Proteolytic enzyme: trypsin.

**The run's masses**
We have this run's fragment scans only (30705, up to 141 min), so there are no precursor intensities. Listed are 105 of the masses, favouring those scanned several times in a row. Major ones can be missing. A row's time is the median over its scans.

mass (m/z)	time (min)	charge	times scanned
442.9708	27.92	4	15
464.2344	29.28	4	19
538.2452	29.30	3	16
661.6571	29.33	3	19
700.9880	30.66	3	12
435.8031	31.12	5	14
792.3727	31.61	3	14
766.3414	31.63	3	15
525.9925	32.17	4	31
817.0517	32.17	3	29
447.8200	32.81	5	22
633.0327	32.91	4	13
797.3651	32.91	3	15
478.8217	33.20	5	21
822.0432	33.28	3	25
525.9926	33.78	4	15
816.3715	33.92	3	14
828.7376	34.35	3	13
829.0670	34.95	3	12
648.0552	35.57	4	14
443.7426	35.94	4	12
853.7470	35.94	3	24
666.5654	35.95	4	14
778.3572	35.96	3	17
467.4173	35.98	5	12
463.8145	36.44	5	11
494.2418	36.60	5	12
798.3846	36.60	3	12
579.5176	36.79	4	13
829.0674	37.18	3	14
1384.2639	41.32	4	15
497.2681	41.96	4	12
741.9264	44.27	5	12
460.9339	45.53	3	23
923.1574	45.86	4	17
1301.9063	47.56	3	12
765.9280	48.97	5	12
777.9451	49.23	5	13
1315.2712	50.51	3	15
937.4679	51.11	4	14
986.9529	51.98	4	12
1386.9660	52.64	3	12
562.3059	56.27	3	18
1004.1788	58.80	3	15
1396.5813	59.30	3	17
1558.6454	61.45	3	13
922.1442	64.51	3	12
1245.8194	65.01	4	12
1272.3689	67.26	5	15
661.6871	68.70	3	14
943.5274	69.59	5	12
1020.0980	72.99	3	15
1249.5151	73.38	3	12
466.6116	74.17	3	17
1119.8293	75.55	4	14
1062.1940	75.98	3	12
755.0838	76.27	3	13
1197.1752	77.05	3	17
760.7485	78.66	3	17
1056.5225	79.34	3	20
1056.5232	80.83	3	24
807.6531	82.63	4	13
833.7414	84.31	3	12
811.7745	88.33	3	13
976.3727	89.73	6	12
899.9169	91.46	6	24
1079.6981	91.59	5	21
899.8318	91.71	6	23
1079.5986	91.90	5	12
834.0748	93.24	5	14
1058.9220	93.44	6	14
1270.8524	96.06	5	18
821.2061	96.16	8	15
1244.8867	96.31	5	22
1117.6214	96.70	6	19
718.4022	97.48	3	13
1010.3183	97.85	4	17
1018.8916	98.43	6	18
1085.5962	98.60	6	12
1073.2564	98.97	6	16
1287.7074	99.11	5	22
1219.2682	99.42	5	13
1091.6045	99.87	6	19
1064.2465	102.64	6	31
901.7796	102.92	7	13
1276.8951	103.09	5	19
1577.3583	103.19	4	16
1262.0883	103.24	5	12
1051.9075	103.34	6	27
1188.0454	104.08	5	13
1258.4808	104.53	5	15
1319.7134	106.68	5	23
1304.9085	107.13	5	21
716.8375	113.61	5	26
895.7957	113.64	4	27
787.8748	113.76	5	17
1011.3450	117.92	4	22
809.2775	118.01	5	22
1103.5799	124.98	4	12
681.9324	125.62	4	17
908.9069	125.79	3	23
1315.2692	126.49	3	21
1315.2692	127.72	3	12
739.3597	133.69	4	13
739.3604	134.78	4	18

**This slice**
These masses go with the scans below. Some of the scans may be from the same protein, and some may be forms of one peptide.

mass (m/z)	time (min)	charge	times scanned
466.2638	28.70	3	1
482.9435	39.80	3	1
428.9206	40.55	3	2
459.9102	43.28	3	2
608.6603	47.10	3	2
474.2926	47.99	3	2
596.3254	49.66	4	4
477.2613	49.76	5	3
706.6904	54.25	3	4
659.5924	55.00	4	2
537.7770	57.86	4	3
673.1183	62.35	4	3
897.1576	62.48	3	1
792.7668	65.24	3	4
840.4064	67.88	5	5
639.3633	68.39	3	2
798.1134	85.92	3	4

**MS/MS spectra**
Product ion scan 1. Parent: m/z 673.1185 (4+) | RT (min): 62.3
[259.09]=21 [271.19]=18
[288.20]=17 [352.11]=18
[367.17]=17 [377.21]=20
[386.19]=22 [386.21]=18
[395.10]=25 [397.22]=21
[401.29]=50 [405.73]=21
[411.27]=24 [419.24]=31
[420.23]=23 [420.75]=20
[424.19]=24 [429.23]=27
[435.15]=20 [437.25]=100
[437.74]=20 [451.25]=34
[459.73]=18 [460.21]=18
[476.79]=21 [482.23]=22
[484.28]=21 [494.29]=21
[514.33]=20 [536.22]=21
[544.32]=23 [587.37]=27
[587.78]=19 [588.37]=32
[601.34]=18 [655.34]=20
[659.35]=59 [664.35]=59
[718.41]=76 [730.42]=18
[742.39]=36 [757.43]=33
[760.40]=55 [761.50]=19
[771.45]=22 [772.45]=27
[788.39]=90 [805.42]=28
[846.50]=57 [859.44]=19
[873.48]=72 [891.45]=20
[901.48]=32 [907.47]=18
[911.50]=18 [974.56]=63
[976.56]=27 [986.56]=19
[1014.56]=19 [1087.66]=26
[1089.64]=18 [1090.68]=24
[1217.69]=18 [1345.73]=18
Leading candidate: SGTRKEELLTTQEELQKMWILR
Probability: 99%
Interpreted peaks:
  788.39 b7
  718.41 y5
  873.48 a8
  974.56 y7
  664.35 b12-NH3(2+)
  659.35 b6
  846.50 y6
  760.40 a7
  401.29 y3
  451.25 b8(2+)
  901.48 b8
  587.37 y4
  1087.66 y8
  544.32 y8(2+)
  386.19 b7-NH3(2+)
  986.56 a9
  1014.56 b9
  1345.73 y10
  288.20 y2

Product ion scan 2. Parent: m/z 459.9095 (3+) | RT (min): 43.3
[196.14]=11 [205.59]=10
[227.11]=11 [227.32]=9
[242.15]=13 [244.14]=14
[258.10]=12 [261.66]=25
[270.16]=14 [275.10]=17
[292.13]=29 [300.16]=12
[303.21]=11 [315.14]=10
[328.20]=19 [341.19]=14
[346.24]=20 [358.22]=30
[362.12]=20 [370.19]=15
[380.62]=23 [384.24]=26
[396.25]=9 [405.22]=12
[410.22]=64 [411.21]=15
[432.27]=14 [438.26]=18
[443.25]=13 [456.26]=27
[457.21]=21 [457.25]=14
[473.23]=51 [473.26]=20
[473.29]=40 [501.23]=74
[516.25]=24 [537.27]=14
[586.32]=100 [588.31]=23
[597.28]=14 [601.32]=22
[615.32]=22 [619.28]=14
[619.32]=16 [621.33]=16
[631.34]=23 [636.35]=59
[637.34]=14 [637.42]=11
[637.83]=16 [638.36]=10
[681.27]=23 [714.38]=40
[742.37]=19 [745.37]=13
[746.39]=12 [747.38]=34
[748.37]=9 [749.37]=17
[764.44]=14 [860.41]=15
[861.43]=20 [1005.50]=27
Leading candidate: SRPC(+57.02)LQYQIGR
Probability: 99%
Interpreted peaks:
  501.23 b4
  636.35 y5
  714.38 a6
  747.38 y6-NH3
  456.26 y4-NH3
  742.37 b6
  328.20 y3-NH3
  619.32 y5-NH3
  244.14 b2
  405.22 int LQY
  227.11 b2-NH3

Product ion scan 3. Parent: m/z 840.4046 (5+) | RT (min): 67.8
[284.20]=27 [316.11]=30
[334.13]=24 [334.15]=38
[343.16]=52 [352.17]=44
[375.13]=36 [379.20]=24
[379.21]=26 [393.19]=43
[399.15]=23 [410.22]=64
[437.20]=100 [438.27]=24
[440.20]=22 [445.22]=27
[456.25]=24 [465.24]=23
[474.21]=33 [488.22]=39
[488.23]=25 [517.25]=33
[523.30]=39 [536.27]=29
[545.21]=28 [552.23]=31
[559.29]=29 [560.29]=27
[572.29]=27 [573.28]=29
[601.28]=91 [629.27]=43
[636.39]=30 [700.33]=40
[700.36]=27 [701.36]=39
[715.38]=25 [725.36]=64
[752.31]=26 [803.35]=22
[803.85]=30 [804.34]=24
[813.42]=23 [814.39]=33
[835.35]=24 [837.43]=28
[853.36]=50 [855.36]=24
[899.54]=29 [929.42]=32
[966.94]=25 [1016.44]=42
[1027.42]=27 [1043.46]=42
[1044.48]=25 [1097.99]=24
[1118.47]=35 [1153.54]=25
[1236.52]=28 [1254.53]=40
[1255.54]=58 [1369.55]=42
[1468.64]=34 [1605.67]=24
Leading candidate: IIGATAHYVNDNLDEGPIIMQDVIHVDHTYTAEDMMR
Probability: 90%
Interpreted peaks:
  437.20 y3
  1255.54 y10 M+1
  343.16 int DNL
  853.36 y7
  352.17 int HVD
  1369.55 y11
  1016.44 y8
  1254.53 y10
  375.13 int MQD
  1468.64 y12
  474.21 int MQDV
  552.23 y4
  316.11 int AED
  803.85 y13(2+) M+1
  1236.52 y10-H2O
  284.20 b3
  752.31 y6
  966.94 y16(2+)
  438.27 b5-H2O
  456.25 int QDVI
  835.35 y7-H2O
  1605.67 y13
  803.35 y13(2+)

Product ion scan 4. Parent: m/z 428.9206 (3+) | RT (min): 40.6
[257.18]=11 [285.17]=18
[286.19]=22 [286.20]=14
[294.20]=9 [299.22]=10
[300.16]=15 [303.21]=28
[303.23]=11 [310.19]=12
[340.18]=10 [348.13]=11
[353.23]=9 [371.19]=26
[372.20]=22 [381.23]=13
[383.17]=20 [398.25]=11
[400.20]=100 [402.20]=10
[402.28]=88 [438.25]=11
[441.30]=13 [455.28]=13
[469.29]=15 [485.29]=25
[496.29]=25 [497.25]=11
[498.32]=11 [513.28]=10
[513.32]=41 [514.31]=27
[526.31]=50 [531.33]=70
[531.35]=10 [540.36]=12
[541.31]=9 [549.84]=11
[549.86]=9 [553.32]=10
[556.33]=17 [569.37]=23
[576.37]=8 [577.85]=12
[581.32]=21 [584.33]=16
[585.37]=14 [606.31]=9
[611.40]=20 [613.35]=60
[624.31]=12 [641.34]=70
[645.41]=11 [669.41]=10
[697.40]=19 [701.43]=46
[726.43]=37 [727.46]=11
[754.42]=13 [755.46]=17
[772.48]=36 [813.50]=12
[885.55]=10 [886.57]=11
Leading candidate: DAGRIAGLEVKR
Probability: 99%
Interpreted peaks:
  400.20 b4
  402.28 y3
  531.33 y4
  641.34 b7
  613.35 a7
  701.43 y6
  513.32 y4-H2O
  726.43 a8
  772.48 y7
  303.21 y2
  514.31 y4-NH3
  371.19 int AGLE
  485.29 a5
  372.20 a4
  286.19 y2-NH3
  383.17 b4-NH3
  285.17 int AGR
  556.33 a6
  584.33 b6
  300.16 int GLE
  585.37 y11(2+)
  754.42 b8
  624.31 b7-NH3
  549.84 y10(2+)
  398.25 int AGRI
  513.28 b5
  885.55 y8
  576.37 y11-H2O(2+)

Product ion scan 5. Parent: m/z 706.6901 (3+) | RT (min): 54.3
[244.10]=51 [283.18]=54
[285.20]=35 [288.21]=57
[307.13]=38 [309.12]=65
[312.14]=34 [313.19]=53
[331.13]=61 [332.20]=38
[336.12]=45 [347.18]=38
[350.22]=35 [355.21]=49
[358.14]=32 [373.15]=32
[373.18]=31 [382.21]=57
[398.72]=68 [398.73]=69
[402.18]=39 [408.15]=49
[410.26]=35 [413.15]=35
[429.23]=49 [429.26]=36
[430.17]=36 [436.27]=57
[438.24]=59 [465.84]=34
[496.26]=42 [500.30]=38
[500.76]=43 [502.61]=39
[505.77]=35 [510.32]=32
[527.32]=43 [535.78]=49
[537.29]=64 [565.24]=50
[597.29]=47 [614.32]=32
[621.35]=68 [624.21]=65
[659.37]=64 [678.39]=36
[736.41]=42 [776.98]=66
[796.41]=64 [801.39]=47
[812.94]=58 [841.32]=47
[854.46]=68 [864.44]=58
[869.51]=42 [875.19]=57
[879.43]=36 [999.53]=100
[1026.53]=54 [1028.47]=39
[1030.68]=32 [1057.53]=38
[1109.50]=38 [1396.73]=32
Leading candidate: GYDSAGLAVVDAEGHMTRLR
Probability: 90%
Interpreted peaks:
  999.53 y8
  398.72 y6-NH3(2+)
  659.37 y5-NH3
  796.41 y6-NH3
  812.94 y15(2+)
  288.21 y2
  535.78 y9(2+)
  336.12 b3

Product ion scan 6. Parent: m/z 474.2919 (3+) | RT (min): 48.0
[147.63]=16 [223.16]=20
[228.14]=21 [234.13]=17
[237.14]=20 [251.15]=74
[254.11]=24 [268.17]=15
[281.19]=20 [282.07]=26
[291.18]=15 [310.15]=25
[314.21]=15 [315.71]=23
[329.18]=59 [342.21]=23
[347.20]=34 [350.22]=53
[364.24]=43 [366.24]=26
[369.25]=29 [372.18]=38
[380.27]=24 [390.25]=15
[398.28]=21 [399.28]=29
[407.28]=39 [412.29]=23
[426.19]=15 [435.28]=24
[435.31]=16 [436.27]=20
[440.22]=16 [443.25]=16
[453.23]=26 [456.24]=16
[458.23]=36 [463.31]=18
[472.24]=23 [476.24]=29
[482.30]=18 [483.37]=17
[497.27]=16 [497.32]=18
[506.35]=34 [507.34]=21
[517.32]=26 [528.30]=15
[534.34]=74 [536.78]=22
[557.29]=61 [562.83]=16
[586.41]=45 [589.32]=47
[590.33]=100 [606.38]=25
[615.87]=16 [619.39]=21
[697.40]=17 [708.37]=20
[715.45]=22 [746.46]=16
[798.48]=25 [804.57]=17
Leading candidate: ALLHVAKVIEEAK
Probability: 90%
Interpreted peaks:
  534.34 b5
  329.18 y3-H2O
  589.32 y5
  407.28 a4
  458.23 y4-H2O
  347.20 y3
  476.24 y4
  798.48 y7-H2O
  435.28 b4

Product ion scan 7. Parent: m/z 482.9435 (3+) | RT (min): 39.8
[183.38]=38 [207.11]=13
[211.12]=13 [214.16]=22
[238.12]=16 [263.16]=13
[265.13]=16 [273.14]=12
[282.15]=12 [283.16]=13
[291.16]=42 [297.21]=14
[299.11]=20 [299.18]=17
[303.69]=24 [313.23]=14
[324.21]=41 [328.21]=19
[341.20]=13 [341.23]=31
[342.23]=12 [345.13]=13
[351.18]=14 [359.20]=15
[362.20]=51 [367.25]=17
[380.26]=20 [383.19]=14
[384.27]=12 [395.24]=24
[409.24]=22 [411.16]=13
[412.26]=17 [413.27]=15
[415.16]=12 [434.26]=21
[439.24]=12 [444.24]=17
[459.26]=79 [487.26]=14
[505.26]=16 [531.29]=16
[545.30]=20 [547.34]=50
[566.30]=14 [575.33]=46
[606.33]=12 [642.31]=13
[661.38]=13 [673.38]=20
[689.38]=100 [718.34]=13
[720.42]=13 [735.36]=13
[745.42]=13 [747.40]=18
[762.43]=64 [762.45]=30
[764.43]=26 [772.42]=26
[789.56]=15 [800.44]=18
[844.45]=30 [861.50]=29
Leading candidate: LARAYNTVVPASGK
Probability: 99%
Interpreted peaks:
  689.38 b6
  459.26 y5
  362.20 y4
  575.33 b5
  291.16 y3
  324.21 b3-NH3
  341.23 b3
  772.42 b7-H2O
  395.24 b4-NH3
  299.18 int ARA
  412.26 b4
  313.23 a3
  661.38 a6
  384.27 a4

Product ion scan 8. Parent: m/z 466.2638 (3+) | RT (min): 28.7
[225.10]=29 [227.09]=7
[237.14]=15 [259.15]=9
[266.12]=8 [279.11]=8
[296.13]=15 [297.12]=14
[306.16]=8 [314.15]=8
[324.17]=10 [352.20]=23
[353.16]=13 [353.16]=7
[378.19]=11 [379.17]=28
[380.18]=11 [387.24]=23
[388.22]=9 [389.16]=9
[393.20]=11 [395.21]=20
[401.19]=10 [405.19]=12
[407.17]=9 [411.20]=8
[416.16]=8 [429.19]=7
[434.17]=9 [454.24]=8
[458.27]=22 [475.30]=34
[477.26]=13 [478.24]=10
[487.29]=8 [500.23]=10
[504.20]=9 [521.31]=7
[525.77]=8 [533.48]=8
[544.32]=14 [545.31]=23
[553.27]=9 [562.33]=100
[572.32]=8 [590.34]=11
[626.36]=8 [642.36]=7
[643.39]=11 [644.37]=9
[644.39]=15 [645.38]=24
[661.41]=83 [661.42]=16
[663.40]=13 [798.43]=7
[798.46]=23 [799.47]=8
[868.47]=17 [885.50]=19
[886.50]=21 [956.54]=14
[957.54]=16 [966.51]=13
Leading candidate: VVNQASHVSAKTR
Probability: 99%
Interpreted peaks:
  562.33 y5
  661.41 y6
  475.30 y4
  387.24 y3-NH3
  545.31 y5-NH3
  798.46 y7
  458.27 y4-NH3
  886.50 y8 M+1
  885.50 y8
  868.47 y8-NH3
  957.54 y9 M+1
  544.32 y5-H2O
  956.54 y9
  643.39 y6-H2O
  324.17 int SHV
  259.15 y2-NH3
  314.15 int NQA
  411.20 int SHVS
  306.16 int SHV-H2O

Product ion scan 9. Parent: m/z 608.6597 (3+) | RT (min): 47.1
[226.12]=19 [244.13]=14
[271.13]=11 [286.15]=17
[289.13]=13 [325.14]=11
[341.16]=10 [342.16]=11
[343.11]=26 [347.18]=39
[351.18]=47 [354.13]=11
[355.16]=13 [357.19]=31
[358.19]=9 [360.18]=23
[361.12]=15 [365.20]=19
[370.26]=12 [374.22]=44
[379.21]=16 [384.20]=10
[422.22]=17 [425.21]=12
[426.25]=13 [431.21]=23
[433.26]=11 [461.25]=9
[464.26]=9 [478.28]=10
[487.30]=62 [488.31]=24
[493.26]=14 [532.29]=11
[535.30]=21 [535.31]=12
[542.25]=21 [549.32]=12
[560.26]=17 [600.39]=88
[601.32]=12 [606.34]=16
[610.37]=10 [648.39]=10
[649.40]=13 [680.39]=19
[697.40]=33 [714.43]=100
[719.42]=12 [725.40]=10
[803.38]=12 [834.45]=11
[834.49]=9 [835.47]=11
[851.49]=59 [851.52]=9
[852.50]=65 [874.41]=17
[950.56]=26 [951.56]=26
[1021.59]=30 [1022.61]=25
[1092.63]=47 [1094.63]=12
Leading candidate: SGVEAC(+57.02)KAAVHNLLAQR
Probability: 99%
Interpreted peaks:
  714.43 y6
  600.39 y5
  852.50 y7 M+1
  487.30 y4
  851.49 y7
  351.18 int VHN
  1092.63 y10
  374.22 y3
  697.40 y6-NH3
  357.19 y3-NH3
  1021.59 y9
  343.11 int EAC(+57.02)-H2O
  950.56 y8
  951.56 y8 M+1
  431.21 int AC(+57.02)KA
  226.12 b3-H2O
  365.20 int HNL
  874.41 b9
  286.15 y2-NH3
  422.22 int AVHN
  379.21 int AAVH
  361.12 int EAC(+57.02)
  244.13 b3
  426.25 y7(2+)
  355.16 b4-H2O
  289.13 int C(+57.02)K
  803.38 b8
  834.45 y7-NH3
  464.26 int VHNL

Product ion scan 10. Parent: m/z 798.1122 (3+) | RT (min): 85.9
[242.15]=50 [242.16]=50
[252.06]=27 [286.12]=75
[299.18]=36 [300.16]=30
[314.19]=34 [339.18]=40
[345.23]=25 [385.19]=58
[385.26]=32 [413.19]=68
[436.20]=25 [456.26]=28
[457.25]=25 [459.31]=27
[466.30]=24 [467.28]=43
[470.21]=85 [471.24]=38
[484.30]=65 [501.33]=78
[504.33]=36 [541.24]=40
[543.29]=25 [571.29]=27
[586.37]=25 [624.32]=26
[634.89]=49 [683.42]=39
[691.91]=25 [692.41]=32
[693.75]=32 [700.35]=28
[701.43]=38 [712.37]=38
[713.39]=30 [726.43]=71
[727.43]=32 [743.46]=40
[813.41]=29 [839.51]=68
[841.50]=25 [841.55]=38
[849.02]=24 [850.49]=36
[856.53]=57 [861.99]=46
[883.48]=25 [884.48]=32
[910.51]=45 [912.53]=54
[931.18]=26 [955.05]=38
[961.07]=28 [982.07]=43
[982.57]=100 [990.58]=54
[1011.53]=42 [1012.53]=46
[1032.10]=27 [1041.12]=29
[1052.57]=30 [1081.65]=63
Leading candidate: C(+39.99)GIVGAIAQRDVAEILLEGLRR
Probability: 35%
Interpreted peaks:
  982.57 y18-NH3(2+) M+1
  470.21 b5
  501.33 y4
  286.12 a3
  726.43 y6-NH3
  413.19 b4
  839.51 y7-NH3
  484.30 y4-NH3
  1081.65 y9-NH3
  385.19 a4
  856.53 y7
  990.58 y18(2+)
  242.15 int GAI
  634.89 y11(2+)
  982.07 y18-NH3(2+)
  541.24 b6
  743.46 y6
  314.19 y2-NH3
  692.41 y12(2+)
  300.16 int VAE

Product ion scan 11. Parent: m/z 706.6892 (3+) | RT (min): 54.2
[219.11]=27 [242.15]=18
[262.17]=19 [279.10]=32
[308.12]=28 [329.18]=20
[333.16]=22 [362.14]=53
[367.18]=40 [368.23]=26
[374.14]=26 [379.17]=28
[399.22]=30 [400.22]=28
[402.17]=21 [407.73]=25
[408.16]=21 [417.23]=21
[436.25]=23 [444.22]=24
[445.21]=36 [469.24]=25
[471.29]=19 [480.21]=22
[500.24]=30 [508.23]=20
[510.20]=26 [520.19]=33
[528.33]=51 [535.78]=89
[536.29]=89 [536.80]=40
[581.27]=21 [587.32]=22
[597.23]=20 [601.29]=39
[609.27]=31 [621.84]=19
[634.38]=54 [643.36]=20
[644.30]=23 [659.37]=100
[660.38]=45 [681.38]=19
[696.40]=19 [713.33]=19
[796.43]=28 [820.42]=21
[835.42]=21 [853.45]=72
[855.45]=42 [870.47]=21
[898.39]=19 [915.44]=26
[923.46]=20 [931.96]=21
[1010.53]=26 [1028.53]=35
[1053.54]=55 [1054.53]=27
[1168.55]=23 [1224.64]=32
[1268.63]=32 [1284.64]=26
Leading candidate: GYDSAGLAVVDAEGHMTRLR
Probability: 60%
Interpreted peaks:
  659.37 y5-NH3
  536.29 y9(2+) M+1
  535.78 y9(2+)
  853.45 y7-NH3
  1053.54 y9-NH3
  528.33 y4-NH3
  796.43 y6-NH3
  1284.64 y11
  915.44 b10-H2O
  1168.55 y10-NH3
  870.47 y7

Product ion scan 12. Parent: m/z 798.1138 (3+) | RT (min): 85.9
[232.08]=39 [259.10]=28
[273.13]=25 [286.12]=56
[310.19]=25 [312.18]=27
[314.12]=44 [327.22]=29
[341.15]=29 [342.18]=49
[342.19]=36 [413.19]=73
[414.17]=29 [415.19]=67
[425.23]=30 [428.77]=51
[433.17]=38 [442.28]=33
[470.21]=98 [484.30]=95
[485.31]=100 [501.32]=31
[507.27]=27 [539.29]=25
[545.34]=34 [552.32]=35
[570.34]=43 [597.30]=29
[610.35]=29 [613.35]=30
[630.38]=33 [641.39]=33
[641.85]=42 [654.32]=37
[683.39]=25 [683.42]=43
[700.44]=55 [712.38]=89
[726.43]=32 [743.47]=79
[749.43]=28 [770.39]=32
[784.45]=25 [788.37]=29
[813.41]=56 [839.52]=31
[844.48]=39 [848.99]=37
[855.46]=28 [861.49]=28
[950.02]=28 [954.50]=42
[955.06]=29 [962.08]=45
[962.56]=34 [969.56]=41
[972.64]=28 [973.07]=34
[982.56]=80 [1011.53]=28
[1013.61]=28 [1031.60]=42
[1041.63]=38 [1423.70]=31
Leading candidate: C(+39.99)GIVGAIAQRDVAEILLEGLRR
Probability: 40%
Interpreted peaks:
  485.31 y8(2+)
  470.21 b5
  484.30 y4-NH3
  413.19 b4
  286.12 a3
  428.77 y7(2+)
  962.08 y17(2+)
  314.12 b3
  1031.60 y19-NH3(2+)
  654.32 b7
  630.38 y5
  726.43 y6-NH3
  501.32 y4
  839.52 y7-NH3
  1423.70 b14
  613.35 y5-NH3
  861.49 y15-NH3(2+)
  683.39 y12-H2O(2+)

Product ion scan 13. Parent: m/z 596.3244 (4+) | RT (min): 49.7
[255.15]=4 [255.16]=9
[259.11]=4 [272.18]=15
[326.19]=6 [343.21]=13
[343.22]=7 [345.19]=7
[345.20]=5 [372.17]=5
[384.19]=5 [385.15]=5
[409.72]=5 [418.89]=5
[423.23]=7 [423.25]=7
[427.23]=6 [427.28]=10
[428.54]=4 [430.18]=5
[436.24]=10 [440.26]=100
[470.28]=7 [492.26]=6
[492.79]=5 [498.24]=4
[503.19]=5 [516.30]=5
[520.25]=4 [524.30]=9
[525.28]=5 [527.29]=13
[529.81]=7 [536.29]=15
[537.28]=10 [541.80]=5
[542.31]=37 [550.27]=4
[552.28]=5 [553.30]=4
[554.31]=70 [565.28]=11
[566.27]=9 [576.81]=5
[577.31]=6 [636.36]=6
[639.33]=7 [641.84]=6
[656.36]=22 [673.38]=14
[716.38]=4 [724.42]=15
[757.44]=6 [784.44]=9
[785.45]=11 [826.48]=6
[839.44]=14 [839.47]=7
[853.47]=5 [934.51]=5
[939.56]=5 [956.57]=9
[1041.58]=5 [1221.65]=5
Leading candidate: KRAADNKSLGQFNLDGINPAPR
Probability: 99%
Interpreted peaks:
  440.26 y4
  554.31 y5
  542.31 b5
  656.36 b6
  724.42 y7
  272.18 y2
  839.44 y8
  343.21 y3
  427.28 b4
  436.24 b8(2+)
  537.28 y5-NH3
  784.44 b7
  524.30 b5-H2O
  639.33 b6-NH3
  577.31 b11-NH3(2+) M+1
  427.23 b8-H2O(2+)
  326.19 y3-NH3
  492.79 b9(2+)
  576.81 b11-NH3(2+)
  525.28 b5-NH3
  853.47 b8-H2O
  934.51 y9-H2O
  1041.58 b10
  255.15 y2-NH3

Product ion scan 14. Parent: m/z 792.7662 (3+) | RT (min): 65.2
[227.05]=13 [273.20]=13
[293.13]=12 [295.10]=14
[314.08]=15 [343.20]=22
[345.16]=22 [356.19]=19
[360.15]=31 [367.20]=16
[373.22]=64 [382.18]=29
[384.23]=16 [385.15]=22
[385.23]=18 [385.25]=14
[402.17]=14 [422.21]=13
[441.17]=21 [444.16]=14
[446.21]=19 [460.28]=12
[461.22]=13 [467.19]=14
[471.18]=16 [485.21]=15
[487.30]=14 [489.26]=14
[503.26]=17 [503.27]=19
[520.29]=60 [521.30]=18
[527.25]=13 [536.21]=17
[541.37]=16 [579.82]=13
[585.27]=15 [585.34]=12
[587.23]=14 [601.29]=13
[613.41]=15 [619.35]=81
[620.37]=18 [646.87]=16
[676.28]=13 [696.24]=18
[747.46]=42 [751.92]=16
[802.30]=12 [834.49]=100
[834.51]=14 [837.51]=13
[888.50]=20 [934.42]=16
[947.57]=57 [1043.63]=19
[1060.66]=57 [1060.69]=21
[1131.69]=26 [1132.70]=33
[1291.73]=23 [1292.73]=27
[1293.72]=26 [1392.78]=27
Leading candidate: AALQISQSGQTC(+57.02)ALLSKVFPTR
Probability: 99%
Interpreted peaks:
  834.49 y7
  619.35 y5
  373.22 y3
  520.29 y4
  947.57 y8
  1060.66 y9
  747.46 y6
  1132.70 y10 M+1
  1292.73 y11 M+1
  1392.78 y12
  1131.69 y10
  1291.73 y11
  345.16 int C(+57.02)AL
  356.19 y3-NH3
  1043.63 y9-NH3
  503.26 y4-NH3
  367.20 b4-NH3
  751.92 y13-H2O(2+)
  384.23 b4
  385.25 int ALLS

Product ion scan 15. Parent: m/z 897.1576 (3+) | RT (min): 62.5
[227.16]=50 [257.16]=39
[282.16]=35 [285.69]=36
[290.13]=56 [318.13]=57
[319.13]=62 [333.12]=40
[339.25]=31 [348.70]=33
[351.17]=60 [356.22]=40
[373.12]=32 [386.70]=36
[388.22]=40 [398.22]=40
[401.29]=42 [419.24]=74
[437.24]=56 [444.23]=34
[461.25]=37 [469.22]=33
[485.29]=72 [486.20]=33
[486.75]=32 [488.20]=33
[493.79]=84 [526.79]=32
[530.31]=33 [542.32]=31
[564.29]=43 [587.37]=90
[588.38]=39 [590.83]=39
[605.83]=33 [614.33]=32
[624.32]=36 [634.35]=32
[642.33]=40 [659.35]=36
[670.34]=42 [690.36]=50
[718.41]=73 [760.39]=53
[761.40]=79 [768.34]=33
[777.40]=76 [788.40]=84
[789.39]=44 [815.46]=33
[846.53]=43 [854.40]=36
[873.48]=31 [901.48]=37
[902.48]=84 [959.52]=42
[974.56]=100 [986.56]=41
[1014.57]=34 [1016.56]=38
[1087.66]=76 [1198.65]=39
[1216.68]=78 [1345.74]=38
The same neutral mass as scan 1, at another charge and at about the same time. Shared peaks include that scan's b8, b9, y3, y4, y5, y7, y8 and y10.
Leading candidate: SGTRKEELLTTQEELQKMWILR
Probability: 99%
Interpreted peaks:
  974.56 y7
  587.37 y4
  788.40 b7
  1216.68 y9
  1087.66 y8
  718.41 y5
  401.29 y3
  356.22 int ELL
  642.33 b6-NH3
  1198.65 b11-H2O
  1345.74 y10
  901.48 b8
  659.35 b6
  1014.57 b9
  488.20 int TQEE
  530.31 b5
  815.46 y19(3+)
  873.48 a8

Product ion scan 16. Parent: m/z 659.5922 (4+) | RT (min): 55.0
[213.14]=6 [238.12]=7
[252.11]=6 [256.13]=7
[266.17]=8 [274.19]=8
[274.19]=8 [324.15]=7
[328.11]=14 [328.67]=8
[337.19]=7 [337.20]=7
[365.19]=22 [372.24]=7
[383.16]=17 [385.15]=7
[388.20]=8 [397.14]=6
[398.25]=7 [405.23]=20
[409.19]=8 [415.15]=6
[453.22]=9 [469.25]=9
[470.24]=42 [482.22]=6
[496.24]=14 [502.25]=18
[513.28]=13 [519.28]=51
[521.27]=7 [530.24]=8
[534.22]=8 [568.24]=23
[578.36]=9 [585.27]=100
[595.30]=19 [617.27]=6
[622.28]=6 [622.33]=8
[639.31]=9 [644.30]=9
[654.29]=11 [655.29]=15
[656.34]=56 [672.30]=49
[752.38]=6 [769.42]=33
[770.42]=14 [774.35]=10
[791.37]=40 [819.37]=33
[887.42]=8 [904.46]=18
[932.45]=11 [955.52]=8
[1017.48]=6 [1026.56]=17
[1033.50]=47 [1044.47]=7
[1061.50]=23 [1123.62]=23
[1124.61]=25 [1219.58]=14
Leading candidate: RTPDDSFLEWHKPASVLHNMVR
Probability: 99%
Interpreted peaks:
  585.27 b5
  656.34 y5
  519.28 y4
  672.30 b6
  1033.50 a9
  470.24 b4
  791.37 a7
  769.42 y6
  819.37 b7
  568.24 b5-NH3
  1061.50 b9
  1123.62 y10
  365.19 int LHN
  405.23 y3
  502.25 y4-NH3
  904.46 a8
  1026.56 y9
  328.11 int PDD
  654.29 b6-H2O
  932.45 b8
  644.30 a6
  639.31 y5-NH3
  453.22 b4-NH3
  328.67 y5(2+)
  955.52 y8
  274.19 y2
  388.20 y3-NH3
  337.20 b3-H2O
  1044.47 b9-NH3
  238.12 int PAS-H2O
  324.15 int WH
  256.13 int PAS
  415.15 int PDDS
  252.11 int HN

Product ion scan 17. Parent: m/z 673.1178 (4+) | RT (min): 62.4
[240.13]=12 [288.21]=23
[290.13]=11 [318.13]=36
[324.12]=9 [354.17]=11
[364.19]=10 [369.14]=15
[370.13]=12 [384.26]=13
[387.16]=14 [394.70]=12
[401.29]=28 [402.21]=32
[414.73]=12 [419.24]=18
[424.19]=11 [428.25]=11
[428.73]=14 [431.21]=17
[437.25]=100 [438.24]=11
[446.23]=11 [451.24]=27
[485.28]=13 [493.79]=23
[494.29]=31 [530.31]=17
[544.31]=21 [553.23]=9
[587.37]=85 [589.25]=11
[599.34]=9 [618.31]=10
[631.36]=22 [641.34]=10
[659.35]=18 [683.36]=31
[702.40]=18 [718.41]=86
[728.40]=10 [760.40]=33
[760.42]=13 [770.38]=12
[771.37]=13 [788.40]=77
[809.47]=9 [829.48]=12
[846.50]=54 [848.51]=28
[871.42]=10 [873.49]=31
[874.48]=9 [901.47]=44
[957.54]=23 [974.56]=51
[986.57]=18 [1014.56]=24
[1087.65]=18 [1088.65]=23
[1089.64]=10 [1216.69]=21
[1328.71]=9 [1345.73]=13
The same precursor as scan 1 and at about the same time. Shared peaks include scan 1's y2, y3, y4, y5, y6, y7, y8 and y10.
Leading candidate: SGTRKEELLTTQEELQKMWILR
Probability: 99%
Interpreted peaks:
  718.41 y5
  587.37 y4
  788.40 b7
  846.50 y6
  974.56 y7
  901.47 b8
  318.13 int MW
  760.40 a7
  402.21 b4
  873.49 a8
  401.29 y3
  451.24 b8(2+)
  1014.56 b9
  1088.65 y8 M+1
  957.54 y7-NH3
  288.21 y2
  631.36 a6
  1216.69 y9
  659.35 b6
  1087.65 y8
  986.57 a9
  530.31 b5
  431.21 int MWI
  771.37 b7-NH3
  1345.73 y10
  384.26 y3-NH3
  394.70 b7(2+)
  829.48 y6-NH3
  770.38 b7-H2O
  446.23 int KMW
  641.34 b6-H2O
  728.40 y11-H2O(2+)
  1328.71 y10-NH3

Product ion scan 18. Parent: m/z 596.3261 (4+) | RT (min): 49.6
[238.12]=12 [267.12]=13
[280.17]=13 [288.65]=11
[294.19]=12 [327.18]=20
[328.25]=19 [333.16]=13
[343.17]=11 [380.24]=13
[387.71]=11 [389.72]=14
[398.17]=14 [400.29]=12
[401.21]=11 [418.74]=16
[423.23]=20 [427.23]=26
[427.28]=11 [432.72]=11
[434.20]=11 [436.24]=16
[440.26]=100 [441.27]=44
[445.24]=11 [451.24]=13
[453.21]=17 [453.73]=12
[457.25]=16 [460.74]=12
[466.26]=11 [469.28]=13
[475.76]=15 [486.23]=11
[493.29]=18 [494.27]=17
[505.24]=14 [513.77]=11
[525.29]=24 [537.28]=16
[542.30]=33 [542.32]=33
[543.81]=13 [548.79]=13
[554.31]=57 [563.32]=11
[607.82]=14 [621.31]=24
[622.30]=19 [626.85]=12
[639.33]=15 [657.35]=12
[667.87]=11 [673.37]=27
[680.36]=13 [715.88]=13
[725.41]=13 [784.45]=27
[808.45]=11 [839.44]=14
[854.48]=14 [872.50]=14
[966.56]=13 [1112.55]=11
The same precursor as scan 13 and at about the same time. Shared peaks include that scan's b4, b5, b7, b8(2+), y4, y5 and y8.
Leading candidate: KRAADNKSLGQFNLDGINPAPR
Probability: 90%
Interpreted peaks:
  440.26 y4
  554.31 y5
  542.30 b5
  784.45 b7
  427.23 b8-H2O(2+)
  423.23 y4-NH3
  328.25 a3
  436.24 b8(2+)
  537.28 y5-NH3
  639.33 b6-NH3
  839.44 y8
  715.88 b13(2+)
  966.56 b9-H2O
  333.16 int GQF
  427.28 b4

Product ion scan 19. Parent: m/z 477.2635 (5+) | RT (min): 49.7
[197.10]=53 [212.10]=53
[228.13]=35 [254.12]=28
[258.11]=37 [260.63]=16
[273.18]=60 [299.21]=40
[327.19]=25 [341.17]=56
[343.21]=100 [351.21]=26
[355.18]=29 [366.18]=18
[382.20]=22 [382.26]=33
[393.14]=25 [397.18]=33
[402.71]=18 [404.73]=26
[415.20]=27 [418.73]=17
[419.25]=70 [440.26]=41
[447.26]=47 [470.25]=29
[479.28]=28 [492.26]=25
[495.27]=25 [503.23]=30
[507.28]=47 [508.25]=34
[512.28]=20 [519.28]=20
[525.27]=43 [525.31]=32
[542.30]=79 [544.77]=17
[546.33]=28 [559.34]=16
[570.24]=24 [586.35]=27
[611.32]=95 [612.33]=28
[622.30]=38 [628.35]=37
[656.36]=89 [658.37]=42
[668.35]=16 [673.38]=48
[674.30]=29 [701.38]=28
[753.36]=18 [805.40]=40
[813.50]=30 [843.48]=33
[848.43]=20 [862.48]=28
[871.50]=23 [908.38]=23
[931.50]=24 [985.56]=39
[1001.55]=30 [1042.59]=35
Same neutral mass as scan 13, in a different charge state and at about the same time. Shared peaks include that scan's b5, b6, y3 and y4.
Leading candidate: KRAADNKSLGQFNLDGINPAPR
Probability: 60%
Interpreted peaks:
  343.21 y3
  656.36 b6
  542.30 b5
  525.27 b5-NH3
  440.26 y4
  628.35 a6

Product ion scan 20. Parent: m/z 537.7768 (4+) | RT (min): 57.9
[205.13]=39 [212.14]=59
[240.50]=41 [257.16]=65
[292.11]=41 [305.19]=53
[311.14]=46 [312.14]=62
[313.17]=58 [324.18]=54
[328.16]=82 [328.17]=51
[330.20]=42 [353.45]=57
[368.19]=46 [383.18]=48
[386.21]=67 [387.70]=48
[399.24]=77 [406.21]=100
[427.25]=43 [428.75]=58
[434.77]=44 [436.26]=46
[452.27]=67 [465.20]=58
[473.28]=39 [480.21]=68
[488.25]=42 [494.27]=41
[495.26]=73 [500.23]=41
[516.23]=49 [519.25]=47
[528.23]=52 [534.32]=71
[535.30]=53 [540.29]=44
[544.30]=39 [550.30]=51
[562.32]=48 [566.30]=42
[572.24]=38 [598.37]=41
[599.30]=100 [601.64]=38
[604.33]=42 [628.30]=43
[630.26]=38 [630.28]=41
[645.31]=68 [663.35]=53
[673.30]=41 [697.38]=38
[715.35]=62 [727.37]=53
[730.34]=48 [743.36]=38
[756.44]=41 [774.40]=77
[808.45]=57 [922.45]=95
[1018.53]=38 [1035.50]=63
Leading candidate: GGLGNLMKQAQQMQEKMQK
Probability: 90%
Interpreted peaks:
  406.21 y3
  922.45 y7
  495.26 b6-NH3
  534.32 y4
  386.21 b8(2+)
  663.35 y5
  494.27 b6-H2O
  743.36 b14(2+)

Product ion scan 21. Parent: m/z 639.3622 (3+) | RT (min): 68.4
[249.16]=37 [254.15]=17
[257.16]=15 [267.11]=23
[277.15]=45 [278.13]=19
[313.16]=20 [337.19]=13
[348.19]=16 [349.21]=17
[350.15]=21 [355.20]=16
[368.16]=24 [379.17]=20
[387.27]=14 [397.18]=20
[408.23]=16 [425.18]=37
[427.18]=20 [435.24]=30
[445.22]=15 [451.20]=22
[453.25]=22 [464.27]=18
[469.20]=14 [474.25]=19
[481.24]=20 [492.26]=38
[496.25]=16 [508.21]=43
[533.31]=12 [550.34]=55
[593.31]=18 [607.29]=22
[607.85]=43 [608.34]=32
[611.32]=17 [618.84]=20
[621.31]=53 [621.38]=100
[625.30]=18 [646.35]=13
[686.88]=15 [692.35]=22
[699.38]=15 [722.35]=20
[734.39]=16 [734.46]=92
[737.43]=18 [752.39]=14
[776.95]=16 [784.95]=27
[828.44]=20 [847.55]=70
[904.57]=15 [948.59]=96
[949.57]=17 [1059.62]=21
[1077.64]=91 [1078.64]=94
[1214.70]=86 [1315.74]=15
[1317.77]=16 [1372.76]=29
Leading candidate: IYAPVGTHETLLAYLVR
Probability: 99%
Interpreted peaks:
  621.38 y5
  948.59 y8
  1078.64 y9 M+1
  734.46 y6
  1077.64 y9
  1214.70 y10
  847.55 y7
  550.34 y4
  621.31 int PVGTHE
  277.15 b2
  607.85 y10(2+)
  492.26 int PVGTH
  425.18 int GTHE
  249.16 a2
  1372.76 y12
  784.95 y14(2+)
  368.16 int THE
  267.11 int HE
  1059.62 y9-H2O
  350.15 int THE-H2O
  481.24 int HETL
  254.15 int PVG
  348.19 b3
  686.88 y12(2+)
  257.16 y2-NH3
  1315.74 y11
  387.27 y3
  533.31 y4-NH3

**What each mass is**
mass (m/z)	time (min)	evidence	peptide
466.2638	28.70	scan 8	VVNQASHVSAKTR
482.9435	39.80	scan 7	LARAYNTVVPASGK
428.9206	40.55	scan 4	DAGRIAGLEVKR
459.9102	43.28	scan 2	SRPC(+57.02)LQYQIGR
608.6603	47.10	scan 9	SGVEAC(+57.02)KAAVHNLLAQR
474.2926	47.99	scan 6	ALLHVAKVIEEAK
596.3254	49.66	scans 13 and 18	KRAADNKSLGQFNLDGINPAPR
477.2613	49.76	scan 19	KRAADNKSLGQFNLDGINPAPR (uncertain)
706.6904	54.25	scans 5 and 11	GYDSAGLAVVDAEGHMTRLR
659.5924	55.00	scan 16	RTPDDSFLEWHKPASVLHNMVR
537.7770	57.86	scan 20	GGLGNLMKQAQQMQEKMQK
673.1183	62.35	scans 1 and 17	SGTRKEELLTTQEELQKMWILR
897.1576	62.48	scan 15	SGTRKEELLTTQEELQKMWILR
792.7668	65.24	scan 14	AALQISQSGQTC(+57.02)ALLSKVFPTR
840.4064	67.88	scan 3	IIGATAHYVNDNLDEGPIIMQDVIHVDHTYTAEDMMR
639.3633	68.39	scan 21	IYAPVGTHETLLAYLVR
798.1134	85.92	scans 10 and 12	C(+39.99)GIVGAIAQRDVAEILLEGLRR (only a guess)